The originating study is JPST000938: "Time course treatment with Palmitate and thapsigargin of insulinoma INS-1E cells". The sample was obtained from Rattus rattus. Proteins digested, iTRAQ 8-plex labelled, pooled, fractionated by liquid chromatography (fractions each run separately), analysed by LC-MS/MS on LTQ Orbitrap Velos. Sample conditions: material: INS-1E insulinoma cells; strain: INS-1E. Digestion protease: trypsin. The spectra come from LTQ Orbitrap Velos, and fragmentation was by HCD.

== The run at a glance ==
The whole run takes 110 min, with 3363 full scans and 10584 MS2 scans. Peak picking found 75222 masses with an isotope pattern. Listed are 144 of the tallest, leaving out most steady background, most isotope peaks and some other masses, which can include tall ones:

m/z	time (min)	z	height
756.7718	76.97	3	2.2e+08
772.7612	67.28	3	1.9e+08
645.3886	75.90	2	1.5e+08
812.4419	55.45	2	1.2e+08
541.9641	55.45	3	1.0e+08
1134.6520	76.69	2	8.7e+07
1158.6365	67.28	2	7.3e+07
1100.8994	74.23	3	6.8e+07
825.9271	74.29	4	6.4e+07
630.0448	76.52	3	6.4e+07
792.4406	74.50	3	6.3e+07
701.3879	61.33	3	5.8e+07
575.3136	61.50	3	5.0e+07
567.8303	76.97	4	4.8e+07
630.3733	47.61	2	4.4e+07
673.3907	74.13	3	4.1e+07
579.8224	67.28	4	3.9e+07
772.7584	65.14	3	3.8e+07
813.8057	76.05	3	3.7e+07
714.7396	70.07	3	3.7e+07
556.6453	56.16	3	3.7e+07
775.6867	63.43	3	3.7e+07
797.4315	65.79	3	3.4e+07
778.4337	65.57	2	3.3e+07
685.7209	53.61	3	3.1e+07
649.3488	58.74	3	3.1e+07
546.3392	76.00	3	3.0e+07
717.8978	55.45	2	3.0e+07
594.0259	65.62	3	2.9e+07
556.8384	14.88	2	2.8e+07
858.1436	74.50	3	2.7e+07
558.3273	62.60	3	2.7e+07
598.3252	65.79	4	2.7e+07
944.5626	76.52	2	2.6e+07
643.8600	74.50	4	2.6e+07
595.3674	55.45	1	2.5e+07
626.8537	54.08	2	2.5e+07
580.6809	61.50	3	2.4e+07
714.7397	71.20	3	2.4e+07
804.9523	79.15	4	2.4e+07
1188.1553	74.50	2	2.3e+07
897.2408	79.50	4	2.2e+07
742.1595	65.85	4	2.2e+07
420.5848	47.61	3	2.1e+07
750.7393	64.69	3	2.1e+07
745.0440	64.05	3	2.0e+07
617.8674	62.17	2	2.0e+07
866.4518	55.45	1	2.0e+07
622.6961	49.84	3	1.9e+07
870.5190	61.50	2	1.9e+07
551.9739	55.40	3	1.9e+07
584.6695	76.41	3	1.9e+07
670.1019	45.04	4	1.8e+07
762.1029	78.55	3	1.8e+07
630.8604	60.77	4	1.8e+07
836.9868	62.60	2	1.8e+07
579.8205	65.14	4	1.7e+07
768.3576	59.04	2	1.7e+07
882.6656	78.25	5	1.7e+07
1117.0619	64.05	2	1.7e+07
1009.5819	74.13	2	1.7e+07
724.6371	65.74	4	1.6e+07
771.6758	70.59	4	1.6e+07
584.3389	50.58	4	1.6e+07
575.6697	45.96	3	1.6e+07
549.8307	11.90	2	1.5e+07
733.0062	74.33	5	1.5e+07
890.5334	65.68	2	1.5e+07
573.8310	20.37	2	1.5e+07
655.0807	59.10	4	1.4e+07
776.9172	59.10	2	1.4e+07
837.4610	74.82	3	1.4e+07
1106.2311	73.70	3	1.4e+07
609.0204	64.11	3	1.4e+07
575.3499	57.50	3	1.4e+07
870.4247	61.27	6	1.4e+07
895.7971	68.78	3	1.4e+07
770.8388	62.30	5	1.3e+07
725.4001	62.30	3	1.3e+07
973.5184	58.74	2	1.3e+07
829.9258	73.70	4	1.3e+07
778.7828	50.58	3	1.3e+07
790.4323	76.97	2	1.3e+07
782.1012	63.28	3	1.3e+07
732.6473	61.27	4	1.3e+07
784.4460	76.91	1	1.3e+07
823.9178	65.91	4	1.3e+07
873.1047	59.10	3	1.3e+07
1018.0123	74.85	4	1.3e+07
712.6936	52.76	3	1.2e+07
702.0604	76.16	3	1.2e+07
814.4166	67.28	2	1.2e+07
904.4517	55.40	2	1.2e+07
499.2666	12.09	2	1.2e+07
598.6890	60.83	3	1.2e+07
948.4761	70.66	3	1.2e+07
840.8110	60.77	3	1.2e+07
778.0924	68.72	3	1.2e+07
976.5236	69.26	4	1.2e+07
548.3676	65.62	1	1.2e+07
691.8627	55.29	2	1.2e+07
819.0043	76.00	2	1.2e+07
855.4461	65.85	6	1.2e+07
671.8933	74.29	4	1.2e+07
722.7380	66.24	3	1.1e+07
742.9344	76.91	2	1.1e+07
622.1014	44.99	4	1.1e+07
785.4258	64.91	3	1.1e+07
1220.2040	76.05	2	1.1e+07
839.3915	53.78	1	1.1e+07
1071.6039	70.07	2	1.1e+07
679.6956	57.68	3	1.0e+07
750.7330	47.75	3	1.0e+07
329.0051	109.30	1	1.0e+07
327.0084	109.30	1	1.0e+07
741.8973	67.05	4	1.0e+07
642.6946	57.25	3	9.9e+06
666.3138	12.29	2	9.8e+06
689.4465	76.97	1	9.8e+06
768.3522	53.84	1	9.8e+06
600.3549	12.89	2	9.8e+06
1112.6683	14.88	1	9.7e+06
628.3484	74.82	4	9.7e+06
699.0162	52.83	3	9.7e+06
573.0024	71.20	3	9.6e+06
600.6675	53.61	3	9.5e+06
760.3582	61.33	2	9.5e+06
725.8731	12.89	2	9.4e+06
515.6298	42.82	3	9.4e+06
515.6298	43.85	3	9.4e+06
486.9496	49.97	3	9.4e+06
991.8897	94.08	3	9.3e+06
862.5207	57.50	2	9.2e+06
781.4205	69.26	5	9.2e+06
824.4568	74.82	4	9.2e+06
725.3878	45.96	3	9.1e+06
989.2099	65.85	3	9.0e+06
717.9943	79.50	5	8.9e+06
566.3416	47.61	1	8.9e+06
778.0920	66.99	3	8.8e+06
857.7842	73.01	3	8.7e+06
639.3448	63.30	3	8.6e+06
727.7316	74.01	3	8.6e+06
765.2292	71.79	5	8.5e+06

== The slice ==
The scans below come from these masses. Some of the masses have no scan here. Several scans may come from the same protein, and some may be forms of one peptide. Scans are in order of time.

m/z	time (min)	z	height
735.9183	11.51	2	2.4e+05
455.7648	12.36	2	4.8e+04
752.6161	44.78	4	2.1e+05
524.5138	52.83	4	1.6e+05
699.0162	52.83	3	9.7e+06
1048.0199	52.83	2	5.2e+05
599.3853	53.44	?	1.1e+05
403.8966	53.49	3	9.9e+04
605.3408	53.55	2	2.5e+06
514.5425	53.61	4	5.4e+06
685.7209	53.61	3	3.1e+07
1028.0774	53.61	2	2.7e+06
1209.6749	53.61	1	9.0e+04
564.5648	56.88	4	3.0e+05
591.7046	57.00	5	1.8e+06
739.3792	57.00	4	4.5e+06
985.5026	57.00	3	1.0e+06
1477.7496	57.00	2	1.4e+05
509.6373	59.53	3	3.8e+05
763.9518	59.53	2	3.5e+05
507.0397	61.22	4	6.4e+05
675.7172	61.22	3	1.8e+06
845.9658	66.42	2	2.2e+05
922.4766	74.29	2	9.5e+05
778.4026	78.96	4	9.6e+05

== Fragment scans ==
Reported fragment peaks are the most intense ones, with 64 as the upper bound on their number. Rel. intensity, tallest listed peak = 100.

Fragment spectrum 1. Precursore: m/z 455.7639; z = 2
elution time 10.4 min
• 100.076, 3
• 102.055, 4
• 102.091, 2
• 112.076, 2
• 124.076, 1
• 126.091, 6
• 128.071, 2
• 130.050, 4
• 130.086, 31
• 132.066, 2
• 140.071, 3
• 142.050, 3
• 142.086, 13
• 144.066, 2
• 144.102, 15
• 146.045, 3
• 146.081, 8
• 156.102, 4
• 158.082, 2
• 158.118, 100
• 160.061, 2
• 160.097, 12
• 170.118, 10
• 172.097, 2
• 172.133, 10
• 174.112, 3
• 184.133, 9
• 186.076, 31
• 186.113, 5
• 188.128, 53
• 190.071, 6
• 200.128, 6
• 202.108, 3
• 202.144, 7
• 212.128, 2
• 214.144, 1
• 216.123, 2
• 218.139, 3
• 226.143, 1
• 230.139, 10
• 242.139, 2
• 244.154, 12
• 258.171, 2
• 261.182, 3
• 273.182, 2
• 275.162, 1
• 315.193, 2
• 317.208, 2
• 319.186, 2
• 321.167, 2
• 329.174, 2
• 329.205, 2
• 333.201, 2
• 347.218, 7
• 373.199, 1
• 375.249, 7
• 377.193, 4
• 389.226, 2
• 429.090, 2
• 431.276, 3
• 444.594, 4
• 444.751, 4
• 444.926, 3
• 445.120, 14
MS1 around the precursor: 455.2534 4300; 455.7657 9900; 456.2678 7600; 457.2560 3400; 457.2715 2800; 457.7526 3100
Top candidate: not identified

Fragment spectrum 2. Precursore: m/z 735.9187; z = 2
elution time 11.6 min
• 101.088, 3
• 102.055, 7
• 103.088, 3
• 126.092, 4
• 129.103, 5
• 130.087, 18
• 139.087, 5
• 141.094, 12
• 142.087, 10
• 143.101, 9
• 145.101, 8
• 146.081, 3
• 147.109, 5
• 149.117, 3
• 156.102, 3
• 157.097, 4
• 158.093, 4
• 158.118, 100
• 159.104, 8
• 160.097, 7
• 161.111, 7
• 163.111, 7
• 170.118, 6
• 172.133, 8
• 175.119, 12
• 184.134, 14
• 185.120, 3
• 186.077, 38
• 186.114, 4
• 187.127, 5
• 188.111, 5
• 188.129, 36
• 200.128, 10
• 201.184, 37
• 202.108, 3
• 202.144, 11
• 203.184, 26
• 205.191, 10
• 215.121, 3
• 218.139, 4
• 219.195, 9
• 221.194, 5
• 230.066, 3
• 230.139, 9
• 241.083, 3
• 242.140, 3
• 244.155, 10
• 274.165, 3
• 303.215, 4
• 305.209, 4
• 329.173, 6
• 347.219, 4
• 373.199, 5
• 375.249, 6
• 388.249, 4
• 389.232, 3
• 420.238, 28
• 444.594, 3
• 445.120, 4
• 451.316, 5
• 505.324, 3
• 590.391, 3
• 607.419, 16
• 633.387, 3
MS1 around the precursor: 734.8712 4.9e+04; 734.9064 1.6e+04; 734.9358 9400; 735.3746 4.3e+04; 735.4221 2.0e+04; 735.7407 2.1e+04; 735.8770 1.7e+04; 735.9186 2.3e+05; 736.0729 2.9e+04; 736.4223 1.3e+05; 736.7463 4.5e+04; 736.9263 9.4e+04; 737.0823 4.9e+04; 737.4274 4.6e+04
Top candidate: no confident match

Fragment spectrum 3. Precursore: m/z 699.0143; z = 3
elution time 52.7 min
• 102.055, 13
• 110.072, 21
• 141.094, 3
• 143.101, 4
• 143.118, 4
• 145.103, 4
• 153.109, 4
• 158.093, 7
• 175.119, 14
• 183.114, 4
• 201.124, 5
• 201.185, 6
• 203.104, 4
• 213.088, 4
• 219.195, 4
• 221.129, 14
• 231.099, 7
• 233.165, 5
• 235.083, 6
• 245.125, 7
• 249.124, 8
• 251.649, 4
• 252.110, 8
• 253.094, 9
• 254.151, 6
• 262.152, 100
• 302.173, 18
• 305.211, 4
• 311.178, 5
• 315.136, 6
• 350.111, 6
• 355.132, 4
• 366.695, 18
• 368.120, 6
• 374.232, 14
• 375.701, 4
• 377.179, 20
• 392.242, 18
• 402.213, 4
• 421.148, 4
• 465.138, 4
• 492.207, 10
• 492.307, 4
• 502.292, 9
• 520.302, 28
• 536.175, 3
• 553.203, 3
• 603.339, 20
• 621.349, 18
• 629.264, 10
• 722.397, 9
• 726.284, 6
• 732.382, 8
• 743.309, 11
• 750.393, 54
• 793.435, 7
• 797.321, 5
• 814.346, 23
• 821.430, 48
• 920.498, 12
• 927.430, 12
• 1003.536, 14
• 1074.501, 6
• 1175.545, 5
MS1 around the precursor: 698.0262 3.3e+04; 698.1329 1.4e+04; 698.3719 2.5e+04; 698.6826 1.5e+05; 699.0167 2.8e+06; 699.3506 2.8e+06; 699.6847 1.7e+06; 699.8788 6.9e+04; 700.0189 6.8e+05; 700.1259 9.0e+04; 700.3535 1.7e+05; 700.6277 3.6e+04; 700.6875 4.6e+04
Top candidate: [iTRAQ8plex]-SQTEAVTFLANHDDSR
Estimated probability: 99%
Assigned peaks: y1 = 175.119 | y2 = 262.152 | y3 = 377.179 | y4 = 492.207 | y5 = 629.264 | y5^2+ = 315.136 | y6 = 743.309 | y7 = 814.346 | y8 = 927.430 | y9 = 1074.501 | y10 = 1175.545 | b1 = 392.242 | b2 = 520.302 | b3 = 621.349 | b4 = 750.393 | b5 = 821.430 | b6 = 920.498 | y1-NH3 = 158.093 | y2-NH3 = 245.125 | y6-NH3 = 726.284 | y7-NH3 = 797.321 | b2-H2O = 502.292 | b3-H2O = 603.339 | b4-H2O = 732.382 | b7-H2O = 1003.536 | a2 = 492.307 | a4 = 722.397 | a5 = 793.435 | VT-H2O internal = 183.114 | VT internal = 201.124 | TE-CO internal = 203.104 | TE-H2O internal = 213.088 | TF-CO internal = 221.129 | TE internal = 231.099 | TF internal = 249.124 | NH internal = 252.110 | HD internal = 253.094 | HDD internal = 368.120 | E immonium = 102.055 | H immonium = 110.072 | whole tag = 305.211

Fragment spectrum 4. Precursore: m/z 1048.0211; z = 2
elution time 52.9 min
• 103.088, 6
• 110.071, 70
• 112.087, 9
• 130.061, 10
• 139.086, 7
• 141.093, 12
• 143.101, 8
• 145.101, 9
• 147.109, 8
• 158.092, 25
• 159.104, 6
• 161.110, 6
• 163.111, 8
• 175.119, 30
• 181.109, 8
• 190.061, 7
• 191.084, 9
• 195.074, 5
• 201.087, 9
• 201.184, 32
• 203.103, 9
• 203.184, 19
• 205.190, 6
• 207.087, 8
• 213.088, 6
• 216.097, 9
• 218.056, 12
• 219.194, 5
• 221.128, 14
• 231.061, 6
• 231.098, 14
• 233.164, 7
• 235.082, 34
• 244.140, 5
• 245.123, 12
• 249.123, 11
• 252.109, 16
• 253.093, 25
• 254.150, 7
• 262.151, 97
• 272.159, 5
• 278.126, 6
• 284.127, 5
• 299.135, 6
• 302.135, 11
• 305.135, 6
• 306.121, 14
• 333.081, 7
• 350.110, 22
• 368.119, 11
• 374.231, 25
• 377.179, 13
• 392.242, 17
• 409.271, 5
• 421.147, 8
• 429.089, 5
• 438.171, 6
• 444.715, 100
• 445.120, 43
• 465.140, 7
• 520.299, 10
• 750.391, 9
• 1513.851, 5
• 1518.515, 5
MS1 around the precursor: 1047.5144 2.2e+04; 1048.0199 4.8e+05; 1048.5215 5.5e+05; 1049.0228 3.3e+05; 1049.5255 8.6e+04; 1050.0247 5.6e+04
The same neutral mass as scan 3, in a different charge state and at about the same time. Recurring here: scan 3's b1, b2, b4, y1, y2 and y3.
Top candidate: [iTRAQ8plex]-SQTEAVTFLANHDDSR
Estimated probability: 90%
Assigned peaks: y1 = 175.119 | y2 = 262.151 | y3 = 377.179 | b1 = 392.242 | b2 = 520.299 | b4 = 750.391 | y1-NH3 = 158.092 | y2-H2O = 244.140 | y2-NH3 = 245.123 | AVT-H2O internal = 254.150 | AVT internal = 272.159 | TEA-H2O internal = 284.127 | TEA internal = 302.135 | HDD internal = 368.119 | ANHD internal = 438.171 | H immonium = 110.071 | R-NH3 immonium = 112.087

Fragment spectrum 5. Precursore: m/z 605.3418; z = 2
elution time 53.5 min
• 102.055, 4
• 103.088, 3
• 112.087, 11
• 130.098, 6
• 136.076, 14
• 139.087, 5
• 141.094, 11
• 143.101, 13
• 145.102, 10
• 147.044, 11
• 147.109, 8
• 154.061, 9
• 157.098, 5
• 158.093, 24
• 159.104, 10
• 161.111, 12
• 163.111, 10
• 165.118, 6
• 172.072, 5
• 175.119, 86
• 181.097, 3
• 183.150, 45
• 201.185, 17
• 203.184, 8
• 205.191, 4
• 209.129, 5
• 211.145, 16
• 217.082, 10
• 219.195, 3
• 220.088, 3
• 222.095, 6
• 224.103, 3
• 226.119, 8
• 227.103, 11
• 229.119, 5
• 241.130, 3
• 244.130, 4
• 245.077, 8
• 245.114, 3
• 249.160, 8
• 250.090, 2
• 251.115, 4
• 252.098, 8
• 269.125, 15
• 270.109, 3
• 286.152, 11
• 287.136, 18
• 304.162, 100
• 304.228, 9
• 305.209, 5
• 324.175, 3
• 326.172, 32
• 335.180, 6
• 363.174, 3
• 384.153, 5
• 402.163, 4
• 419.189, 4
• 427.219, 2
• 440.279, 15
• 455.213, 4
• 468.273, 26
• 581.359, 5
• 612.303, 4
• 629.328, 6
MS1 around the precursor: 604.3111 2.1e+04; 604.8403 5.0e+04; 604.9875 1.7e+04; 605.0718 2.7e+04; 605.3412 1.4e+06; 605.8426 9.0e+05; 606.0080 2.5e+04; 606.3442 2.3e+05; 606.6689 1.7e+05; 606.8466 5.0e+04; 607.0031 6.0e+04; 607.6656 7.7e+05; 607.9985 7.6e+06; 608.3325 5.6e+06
Top candidate: [iTRAQ8plex]-YLPLDER
Estimated probability: 99%
Assigned peaks: y1 = 175.119 | y2 = 304.162 | y3 = 419.189 | y5 = 629.328 | b1 = 468.273 | b2 = 581.359 | y1-NH3 = 158.093 | y2-H2O = 286.152 | y2-NH3 = 287.136 | y3-NH3 = 402.163 | y5-NH3 = 612.303 | a1 = 440.279 | LP-CO internal = 183.150 | LP internal = 211.145 | DE-CO internal = 217.082 | LD internal = 229.119 | DE internal = 245.077 | PLD internal = 326.172 | PLDE internal = 455.213 | E immonium = 102.055 | R-NH3 immonium = 112.087 | Y immonium = 136.076 | whole tag = 305.209

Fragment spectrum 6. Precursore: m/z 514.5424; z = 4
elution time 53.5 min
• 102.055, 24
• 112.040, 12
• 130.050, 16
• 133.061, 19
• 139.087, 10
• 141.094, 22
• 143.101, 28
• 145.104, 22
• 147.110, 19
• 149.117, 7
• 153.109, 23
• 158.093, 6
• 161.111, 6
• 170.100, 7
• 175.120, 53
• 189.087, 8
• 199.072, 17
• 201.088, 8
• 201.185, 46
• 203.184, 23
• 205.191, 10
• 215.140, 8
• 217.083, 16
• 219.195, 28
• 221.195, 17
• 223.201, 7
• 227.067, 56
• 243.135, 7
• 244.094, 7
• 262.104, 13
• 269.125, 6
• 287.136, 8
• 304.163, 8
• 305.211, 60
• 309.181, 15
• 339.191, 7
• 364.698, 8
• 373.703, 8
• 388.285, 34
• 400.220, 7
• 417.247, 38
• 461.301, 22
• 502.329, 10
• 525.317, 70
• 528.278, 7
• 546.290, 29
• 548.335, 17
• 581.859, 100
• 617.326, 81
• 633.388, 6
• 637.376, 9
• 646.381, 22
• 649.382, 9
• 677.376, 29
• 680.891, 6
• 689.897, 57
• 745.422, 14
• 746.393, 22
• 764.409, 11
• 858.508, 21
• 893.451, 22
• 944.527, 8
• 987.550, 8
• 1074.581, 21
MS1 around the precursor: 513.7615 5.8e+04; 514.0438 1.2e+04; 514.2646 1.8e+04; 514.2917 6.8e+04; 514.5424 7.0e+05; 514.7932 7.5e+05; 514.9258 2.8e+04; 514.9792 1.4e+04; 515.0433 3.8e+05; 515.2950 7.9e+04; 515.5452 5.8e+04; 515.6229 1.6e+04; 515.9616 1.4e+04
Top candidate: [Acetyl]-SDK[iTRAQ8plex]SELK[iTRAQ8plex]AELER
Estimated probability: 99%
Assigned peaks: y1 = 175.120 | y2 = 304.163 | y3 = 417.247 | y4 = 546.290 | y5 = 617.326 | y6^2+ = 525.317 | y7^2+ = 581.859 | y8^2+ = 646.381 | y9^2+ = 689.897 | b1 = 130.050 | b3 = 677.376 | b3^2+ = 339.191 | b4 = 764.409 | b5 = 893.451 | y1-NH3 = 158.093 | y2-NH3 = 287.136 | y3-NH3 = 400.220 | y4-H2O = 528.278 | y8-H2O^2+ = 637.376 | y9-H2O^2+ = 680.891 | b2-H2O = 227.067 | b4-H2O = 746.393 | b4-H2O^2+ = 373.703 | a1 = 102.055 | a2 = 217.083 | a3 = 649.382 | AE internal = 201.088 | EL-CO internal = 215.140 | EL internal = 243.135 | DK[iTRAQ8plex] internal = 548.335 | K[iTRAQ8plex]AE internal = 633.388 | whole tag = 305.211

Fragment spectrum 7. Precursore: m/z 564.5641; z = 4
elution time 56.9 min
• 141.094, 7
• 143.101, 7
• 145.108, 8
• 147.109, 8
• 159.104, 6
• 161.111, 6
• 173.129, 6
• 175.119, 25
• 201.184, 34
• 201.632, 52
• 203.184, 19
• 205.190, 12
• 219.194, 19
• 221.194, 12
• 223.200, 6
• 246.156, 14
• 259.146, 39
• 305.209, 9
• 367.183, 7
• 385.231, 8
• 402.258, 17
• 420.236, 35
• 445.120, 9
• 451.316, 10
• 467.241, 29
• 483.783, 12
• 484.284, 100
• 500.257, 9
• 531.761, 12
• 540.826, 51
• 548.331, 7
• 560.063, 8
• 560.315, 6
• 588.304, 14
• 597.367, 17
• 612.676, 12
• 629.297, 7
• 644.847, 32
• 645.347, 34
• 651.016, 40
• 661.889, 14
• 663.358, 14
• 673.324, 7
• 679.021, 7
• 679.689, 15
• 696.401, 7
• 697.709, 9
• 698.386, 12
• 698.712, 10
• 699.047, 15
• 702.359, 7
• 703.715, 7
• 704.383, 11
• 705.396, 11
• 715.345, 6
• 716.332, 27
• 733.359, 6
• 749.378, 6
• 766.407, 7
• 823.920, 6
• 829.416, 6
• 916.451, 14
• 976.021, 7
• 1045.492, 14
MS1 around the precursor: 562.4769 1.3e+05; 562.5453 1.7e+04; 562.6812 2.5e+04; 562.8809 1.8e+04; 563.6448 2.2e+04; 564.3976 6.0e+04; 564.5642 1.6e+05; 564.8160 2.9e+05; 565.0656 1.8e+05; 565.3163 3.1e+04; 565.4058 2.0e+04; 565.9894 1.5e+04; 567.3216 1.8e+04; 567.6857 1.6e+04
Top candidate: [iTRAQ8plex]-DK[iTRAQ8plex]DLIESLSEDRAR
Estimated probability: 99%
Assigned peaks: y1 = 175.119 | y2 = 246.156 | y3 = 402.258 | y3^2+ = 201.632 | y4^2+ = 259.146 | y6 = 733.359 | y6^2+ = 367.183 | y8^2+ = 467.241 | y9^2+ = 531.761 | y10^2+ = 588.304 | y11^2+ = 644.847 | y12^2+ = 702.359 | y13^3+ = 612.676 | b1 = 420.236 | b3^2+ = 484.284 | b4^2+ = 540.826 | b5^2+ = 597.367 | b6^2+ = 661.889 | y3-NH3 = 385.231 | y4-NH3 = 500.257 | y5-NH3 = 629.297 | y6-H2O = 715.345 | y6-NH3 = 716.332 | y7-NH3 = 829.416 | y8-NH3 = 916.451 | y9-NH3 = 1045.492 | b7-H2O^2+ = 696.401 | prec-H2O^4+ = 560.063 | prec-NH3^4+ = 560.315 | K[iTRAQ8plex]D internal = 548.331 | whole tag = 305.209 | y11^2+ iso1 = 645.347

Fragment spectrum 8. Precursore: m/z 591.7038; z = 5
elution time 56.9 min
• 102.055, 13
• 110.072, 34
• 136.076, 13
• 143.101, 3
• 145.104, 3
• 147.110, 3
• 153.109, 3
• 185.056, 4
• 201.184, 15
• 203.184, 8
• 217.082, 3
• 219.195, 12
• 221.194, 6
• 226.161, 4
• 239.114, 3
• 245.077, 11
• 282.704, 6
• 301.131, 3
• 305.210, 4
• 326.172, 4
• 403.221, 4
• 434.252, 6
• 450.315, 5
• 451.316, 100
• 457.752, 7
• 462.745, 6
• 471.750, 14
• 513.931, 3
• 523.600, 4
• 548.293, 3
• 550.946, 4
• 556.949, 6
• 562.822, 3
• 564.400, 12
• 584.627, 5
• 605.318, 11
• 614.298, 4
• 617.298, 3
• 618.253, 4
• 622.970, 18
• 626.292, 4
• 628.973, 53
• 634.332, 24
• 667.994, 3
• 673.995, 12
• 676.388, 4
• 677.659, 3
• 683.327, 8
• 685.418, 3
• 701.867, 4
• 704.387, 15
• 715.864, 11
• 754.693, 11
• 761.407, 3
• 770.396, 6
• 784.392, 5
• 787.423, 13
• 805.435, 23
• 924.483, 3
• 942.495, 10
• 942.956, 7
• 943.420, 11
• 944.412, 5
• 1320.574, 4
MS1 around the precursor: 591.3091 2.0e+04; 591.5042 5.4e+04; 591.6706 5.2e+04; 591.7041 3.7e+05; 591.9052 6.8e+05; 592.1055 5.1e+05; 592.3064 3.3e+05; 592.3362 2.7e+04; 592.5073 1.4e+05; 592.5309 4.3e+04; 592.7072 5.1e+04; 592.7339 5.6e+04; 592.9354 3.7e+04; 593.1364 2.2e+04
Top candidate: [iTRAQ8plex]-ENGVTHPIDYHTTDYVDEIK[iTRAQ8plex]
Estimated probability: 99%
Assigned peaks: y1 = 451.316 | y1^2+ = 226.161 | y2 = 564.400 | y2^2+ = 282.704 | b1 = 434.252 | b2 = 548.293 | b3 = 605.318 | b4 = 704.387 | b5 = 805.435 | b6 = 942.495 | b6^2+ = 471.750 | b9^2+ = 634.332 | b10^2+ = 715.864 | b11^2+ = 784.392 | b12^3+ = 556.949 | b14^2+ = 942.956 | b14^3+ = 628.973 | b15^3+ = 683.327 | b17^3+ = 754.693 | b5-H2O = 787.423 | b6-H2O = 924.483 | b6-H2O^2+ = 462.745 | a4 = 676.388 | TD internal = 217.082 | TH internal = 239.114 | DE internal = 245.077 | YH internal = 301.131 | PID internal = 326.172 | PIDYH internal = 626.292 | E immonium = 102.055 | H immonium = 110.072 | Y immonium = 136.076 | whole tag = 305.210

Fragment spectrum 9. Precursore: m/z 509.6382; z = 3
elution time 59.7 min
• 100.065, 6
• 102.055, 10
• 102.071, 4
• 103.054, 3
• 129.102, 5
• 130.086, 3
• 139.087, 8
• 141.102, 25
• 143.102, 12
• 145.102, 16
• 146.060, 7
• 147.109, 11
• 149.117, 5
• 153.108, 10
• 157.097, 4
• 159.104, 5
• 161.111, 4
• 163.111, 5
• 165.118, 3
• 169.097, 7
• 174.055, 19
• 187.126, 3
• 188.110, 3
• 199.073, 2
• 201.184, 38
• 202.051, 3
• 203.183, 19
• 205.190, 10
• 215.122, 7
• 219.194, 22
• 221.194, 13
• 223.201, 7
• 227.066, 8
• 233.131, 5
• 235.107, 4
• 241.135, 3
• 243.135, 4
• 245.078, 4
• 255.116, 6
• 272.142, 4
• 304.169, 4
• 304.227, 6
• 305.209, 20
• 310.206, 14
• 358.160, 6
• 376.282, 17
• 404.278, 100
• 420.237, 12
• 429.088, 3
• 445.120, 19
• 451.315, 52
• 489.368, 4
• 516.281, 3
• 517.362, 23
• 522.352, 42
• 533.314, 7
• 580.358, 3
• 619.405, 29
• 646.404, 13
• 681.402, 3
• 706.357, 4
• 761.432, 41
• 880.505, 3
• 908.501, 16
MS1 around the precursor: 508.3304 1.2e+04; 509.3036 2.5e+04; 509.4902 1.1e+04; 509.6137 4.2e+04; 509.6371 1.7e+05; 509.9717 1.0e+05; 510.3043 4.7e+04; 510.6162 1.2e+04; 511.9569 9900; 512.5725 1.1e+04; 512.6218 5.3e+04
Top candidate: [iTRAQ8plex]-VIEDFPAK[iTRAQ8plex]
Estimated probability: 99%
Assigned peaks: y1 = 451.315 | y2 = 522.352 | y3 = 619.405 | y3^2+ = 310.206 | b1 = 404.278 | b2 = 517.362 | b3 = 646.404 | b4 = 761.432 | b5 = 908.501 | a1 = 376.282 | a2 = 489.368 | a5 = 880.505 | PA-CO internal = 141.102 | PA internal = 169.097 | ED-H2O internal = 227.066 | IE internal = 243.135 | ED internal = 245.078 | IED internal = 358.160 | E immonium = 102.055 | whole tag = 305.209

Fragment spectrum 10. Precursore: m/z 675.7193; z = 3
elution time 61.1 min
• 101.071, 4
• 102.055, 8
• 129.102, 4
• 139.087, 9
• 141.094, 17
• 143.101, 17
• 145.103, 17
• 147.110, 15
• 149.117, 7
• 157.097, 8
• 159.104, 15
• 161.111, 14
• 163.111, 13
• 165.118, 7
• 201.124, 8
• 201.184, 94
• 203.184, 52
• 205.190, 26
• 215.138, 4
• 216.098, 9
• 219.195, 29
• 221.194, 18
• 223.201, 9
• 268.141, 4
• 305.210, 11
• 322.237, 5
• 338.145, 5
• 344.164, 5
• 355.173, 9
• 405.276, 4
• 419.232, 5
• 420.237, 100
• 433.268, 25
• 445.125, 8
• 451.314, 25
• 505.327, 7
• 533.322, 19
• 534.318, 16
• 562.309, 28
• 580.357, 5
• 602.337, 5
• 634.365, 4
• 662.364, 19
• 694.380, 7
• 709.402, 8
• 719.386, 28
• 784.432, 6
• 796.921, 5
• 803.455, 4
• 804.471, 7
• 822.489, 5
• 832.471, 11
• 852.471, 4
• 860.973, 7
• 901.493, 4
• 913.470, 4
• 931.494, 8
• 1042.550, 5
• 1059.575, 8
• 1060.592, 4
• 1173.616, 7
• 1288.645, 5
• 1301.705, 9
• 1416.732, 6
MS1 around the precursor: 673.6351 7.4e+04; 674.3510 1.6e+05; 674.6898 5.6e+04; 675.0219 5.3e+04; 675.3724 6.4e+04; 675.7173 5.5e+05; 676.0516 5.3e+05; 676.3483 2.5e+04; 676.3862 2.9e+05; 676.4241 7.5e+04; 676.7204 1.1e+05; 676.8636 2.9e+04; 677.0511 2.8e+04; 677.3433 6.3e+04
Top candidate: [iTRAQ8plex]-DLEGLSQRLEEK[iTRAQ8plex]
Estimated probability: 99%
Assigned peaks: y1 = 451.314 | y2 = 580.357 | y3 = 709.402 | y4 = 822.489 | y11^2+ = 803.455 | b1 = 420.237 | b2 = 533.322 | b3 = 662.364 | b4 = 719.386 | b5 = 832.471 | b8^2+ = 602.337 | y4-H2O = 804.471 | b6-H2O = 901.493 | a2 = 505.327 | a3 = 634.365 | Q immonium = 101.071 | E immonium = 102.055 | whole tag = 305.210

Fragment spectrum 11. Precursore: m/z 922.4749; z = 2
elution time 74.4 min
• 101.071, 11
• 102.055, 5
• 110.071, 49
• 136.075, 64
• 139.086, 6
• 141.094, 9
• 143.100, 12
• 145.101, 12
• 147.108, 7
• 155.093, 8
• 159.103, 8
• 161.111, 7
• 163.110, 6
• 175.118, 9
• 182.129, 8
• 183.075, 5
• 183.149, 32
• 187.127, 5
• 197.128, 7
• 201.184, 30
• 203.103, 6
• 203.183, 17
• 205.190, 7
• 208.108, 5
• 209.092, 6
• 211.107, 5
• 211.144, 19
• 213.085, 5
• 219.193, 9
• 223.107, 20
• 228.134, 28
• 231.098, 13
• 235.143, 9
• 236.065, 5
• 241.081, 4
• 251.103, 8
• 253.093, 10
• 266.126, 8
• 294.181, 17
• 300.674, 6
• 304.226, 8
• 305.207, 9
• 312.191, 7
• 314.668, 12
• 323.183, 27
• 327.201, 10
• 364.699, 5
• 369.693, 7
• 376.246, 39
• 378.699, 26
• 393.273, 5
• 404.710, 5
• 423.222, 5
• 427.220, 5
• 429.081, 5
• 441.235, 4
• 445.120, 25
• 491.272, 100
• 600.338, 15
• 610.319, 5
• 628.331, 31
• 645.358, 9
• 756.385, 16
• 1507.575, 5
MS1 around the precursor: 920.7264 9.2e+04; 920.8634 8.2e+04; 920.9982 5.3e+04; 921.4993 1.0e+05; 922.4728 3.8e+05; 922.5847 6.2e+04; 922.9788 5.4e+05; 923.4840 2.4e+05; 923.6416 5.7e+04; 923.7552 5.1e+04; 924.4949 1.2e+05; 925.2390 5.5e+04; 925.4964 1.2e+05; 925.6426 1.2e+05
Top candidate: unassigned

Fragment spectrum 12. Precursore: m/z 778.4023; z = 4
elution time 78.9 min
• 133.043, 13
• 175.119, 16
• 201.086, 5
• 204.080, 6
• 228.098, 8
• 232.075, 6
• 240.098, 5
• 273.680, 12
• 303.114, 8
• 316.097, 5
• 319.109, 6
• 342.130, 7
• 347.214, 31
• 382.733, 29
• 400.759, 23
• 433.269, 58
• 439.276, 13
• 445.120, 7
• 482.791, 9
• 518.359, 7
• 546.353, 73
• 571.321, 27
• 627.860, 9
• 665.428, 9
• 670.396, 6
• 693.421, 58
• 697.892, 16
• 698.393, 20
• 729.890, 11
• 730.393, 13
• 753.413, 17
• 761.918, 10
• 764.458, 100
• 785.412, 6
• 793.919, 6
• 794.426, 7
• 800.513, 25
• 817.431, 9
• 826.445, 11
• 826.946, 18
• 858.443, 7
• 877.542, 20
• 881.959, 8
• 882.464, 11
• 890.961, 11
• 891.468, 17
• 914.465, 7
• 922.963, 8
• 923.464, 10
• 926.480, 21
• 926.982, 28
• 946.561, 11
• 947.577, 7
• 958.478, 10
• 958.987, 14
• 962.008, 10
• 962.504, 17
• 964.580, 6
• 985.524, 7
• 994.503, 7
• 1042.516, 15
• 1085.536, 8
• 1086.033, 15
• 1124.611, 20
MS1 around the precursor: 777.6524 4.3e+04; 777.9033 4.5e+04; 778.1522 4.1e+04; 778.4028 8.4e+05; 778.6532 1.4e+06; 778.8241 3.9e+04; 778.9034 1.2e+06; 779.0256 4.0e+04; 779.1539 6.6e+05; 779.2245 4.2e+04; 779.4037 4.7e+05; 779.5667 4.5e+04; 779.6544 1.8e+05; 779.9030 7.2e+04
Top candidate: none found

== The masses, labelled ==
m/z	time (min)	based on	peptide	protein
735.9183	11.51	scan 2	unknown	-
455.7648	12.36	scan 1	unknown	-
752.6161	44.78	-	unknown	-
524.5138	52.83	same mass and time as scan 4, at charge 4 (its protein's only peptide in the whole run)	[iTRAQ8plex]-SQTEAVTFLANHDDSR	Poldip2 (rests on one peptide)
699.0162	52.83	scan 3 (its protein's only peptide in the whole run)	[iTRAQ8plex]-SQTEAVTFLANHDDSR	Poldip2 (rests on one peptide)
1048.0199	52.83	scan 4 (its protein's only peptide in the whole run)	[iTRAQ8plex]-SQTEAVTFLANHDDSR	Poldip2 (rests on one peptide)
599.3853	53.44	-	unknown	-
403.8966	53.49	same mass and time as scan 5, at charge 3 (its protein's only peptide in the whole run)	[iTRAQ8plex]-YLPLDER	Slc27a1 (rests on one peptide)
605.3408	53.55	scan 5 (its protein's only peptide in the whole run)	[iTRAQ8plex]-YLPLDER	Slc27a1 (rests on one peptide)
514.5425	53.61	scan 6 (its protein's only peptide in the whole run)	[Acetyl]-SDK[iTRAQ8plex]SELK[iTRAQ8plex]AELER	Dync1i2 (rests on one peptide)
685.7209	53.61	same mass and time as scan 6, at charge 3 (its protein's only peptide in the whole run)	[Acetyl]-SDK[iTRAQ8plex]SELK[iTRAQ8plex]AELER	Dync1i2 (rests on one peptide)
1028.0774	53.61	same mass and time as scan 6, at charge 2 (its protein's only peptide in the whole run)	[Acetyl]-SDK[iTRAQ8plex]SELK[iTRAQ8plex]AELER	Dync1i2 (rests on one peptide)
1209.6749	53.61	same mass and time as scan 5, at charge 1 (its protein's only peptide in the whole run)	[iTRAQ8plex]-YLPLDER	Slc27a1 (rests on one peptide)
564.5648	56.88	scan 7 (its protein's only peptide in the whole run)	[iTRAQ8plex]-DK[iTRAQ8plex]DLIESLSEDRAR	Rb1cc1 (rests on one peptide)
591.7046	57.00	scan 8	[iTRAQ8plex]-ENGVTHPIDYHTTDYVDEIK[iTRAQ8plex]	Vat1
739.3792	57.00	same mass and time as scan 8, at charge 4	[iTRAQ8plex]-ENGVTHPIDYHTTDYVDEIK[iTRAQ8plex]	Vat1
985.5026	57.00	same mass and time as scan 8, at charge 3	[iTRAQ8plex]-ENGVTHPIDYHTTDYVDEIK[iTRAQ8plex]	Vat1
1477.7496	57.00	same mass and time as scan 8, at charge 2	[iTRAQ8plex]-ENGVTHPIDYHTTDYVDEIK[iTRAQ8plex]	Vat1
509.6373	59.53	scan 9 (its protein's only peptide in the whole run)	[iTRAQ8plex]-VIEDFPAK[iTRAQ8plex]	Smpd4 (rests on one peptide)
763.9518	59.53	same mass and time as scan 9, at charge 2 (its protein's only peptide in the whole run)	[iTRAQ8plex]-VIEDFPAK[iTRAQ8plex]	Smpd4 (rests on one peptide)
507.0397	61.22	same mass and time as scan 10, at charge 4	[iTRAQ8plex]-DLEGLSQRLEEK[iTRAQ8plex]	Myh9
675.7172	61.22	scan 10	[iTRAQ8plex]-DLEGLSQRLEEK[iTRAQ8plex]	Myh9
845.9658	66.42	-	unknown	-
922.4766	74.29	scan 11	unknown	-
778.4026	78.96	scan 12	unknown	-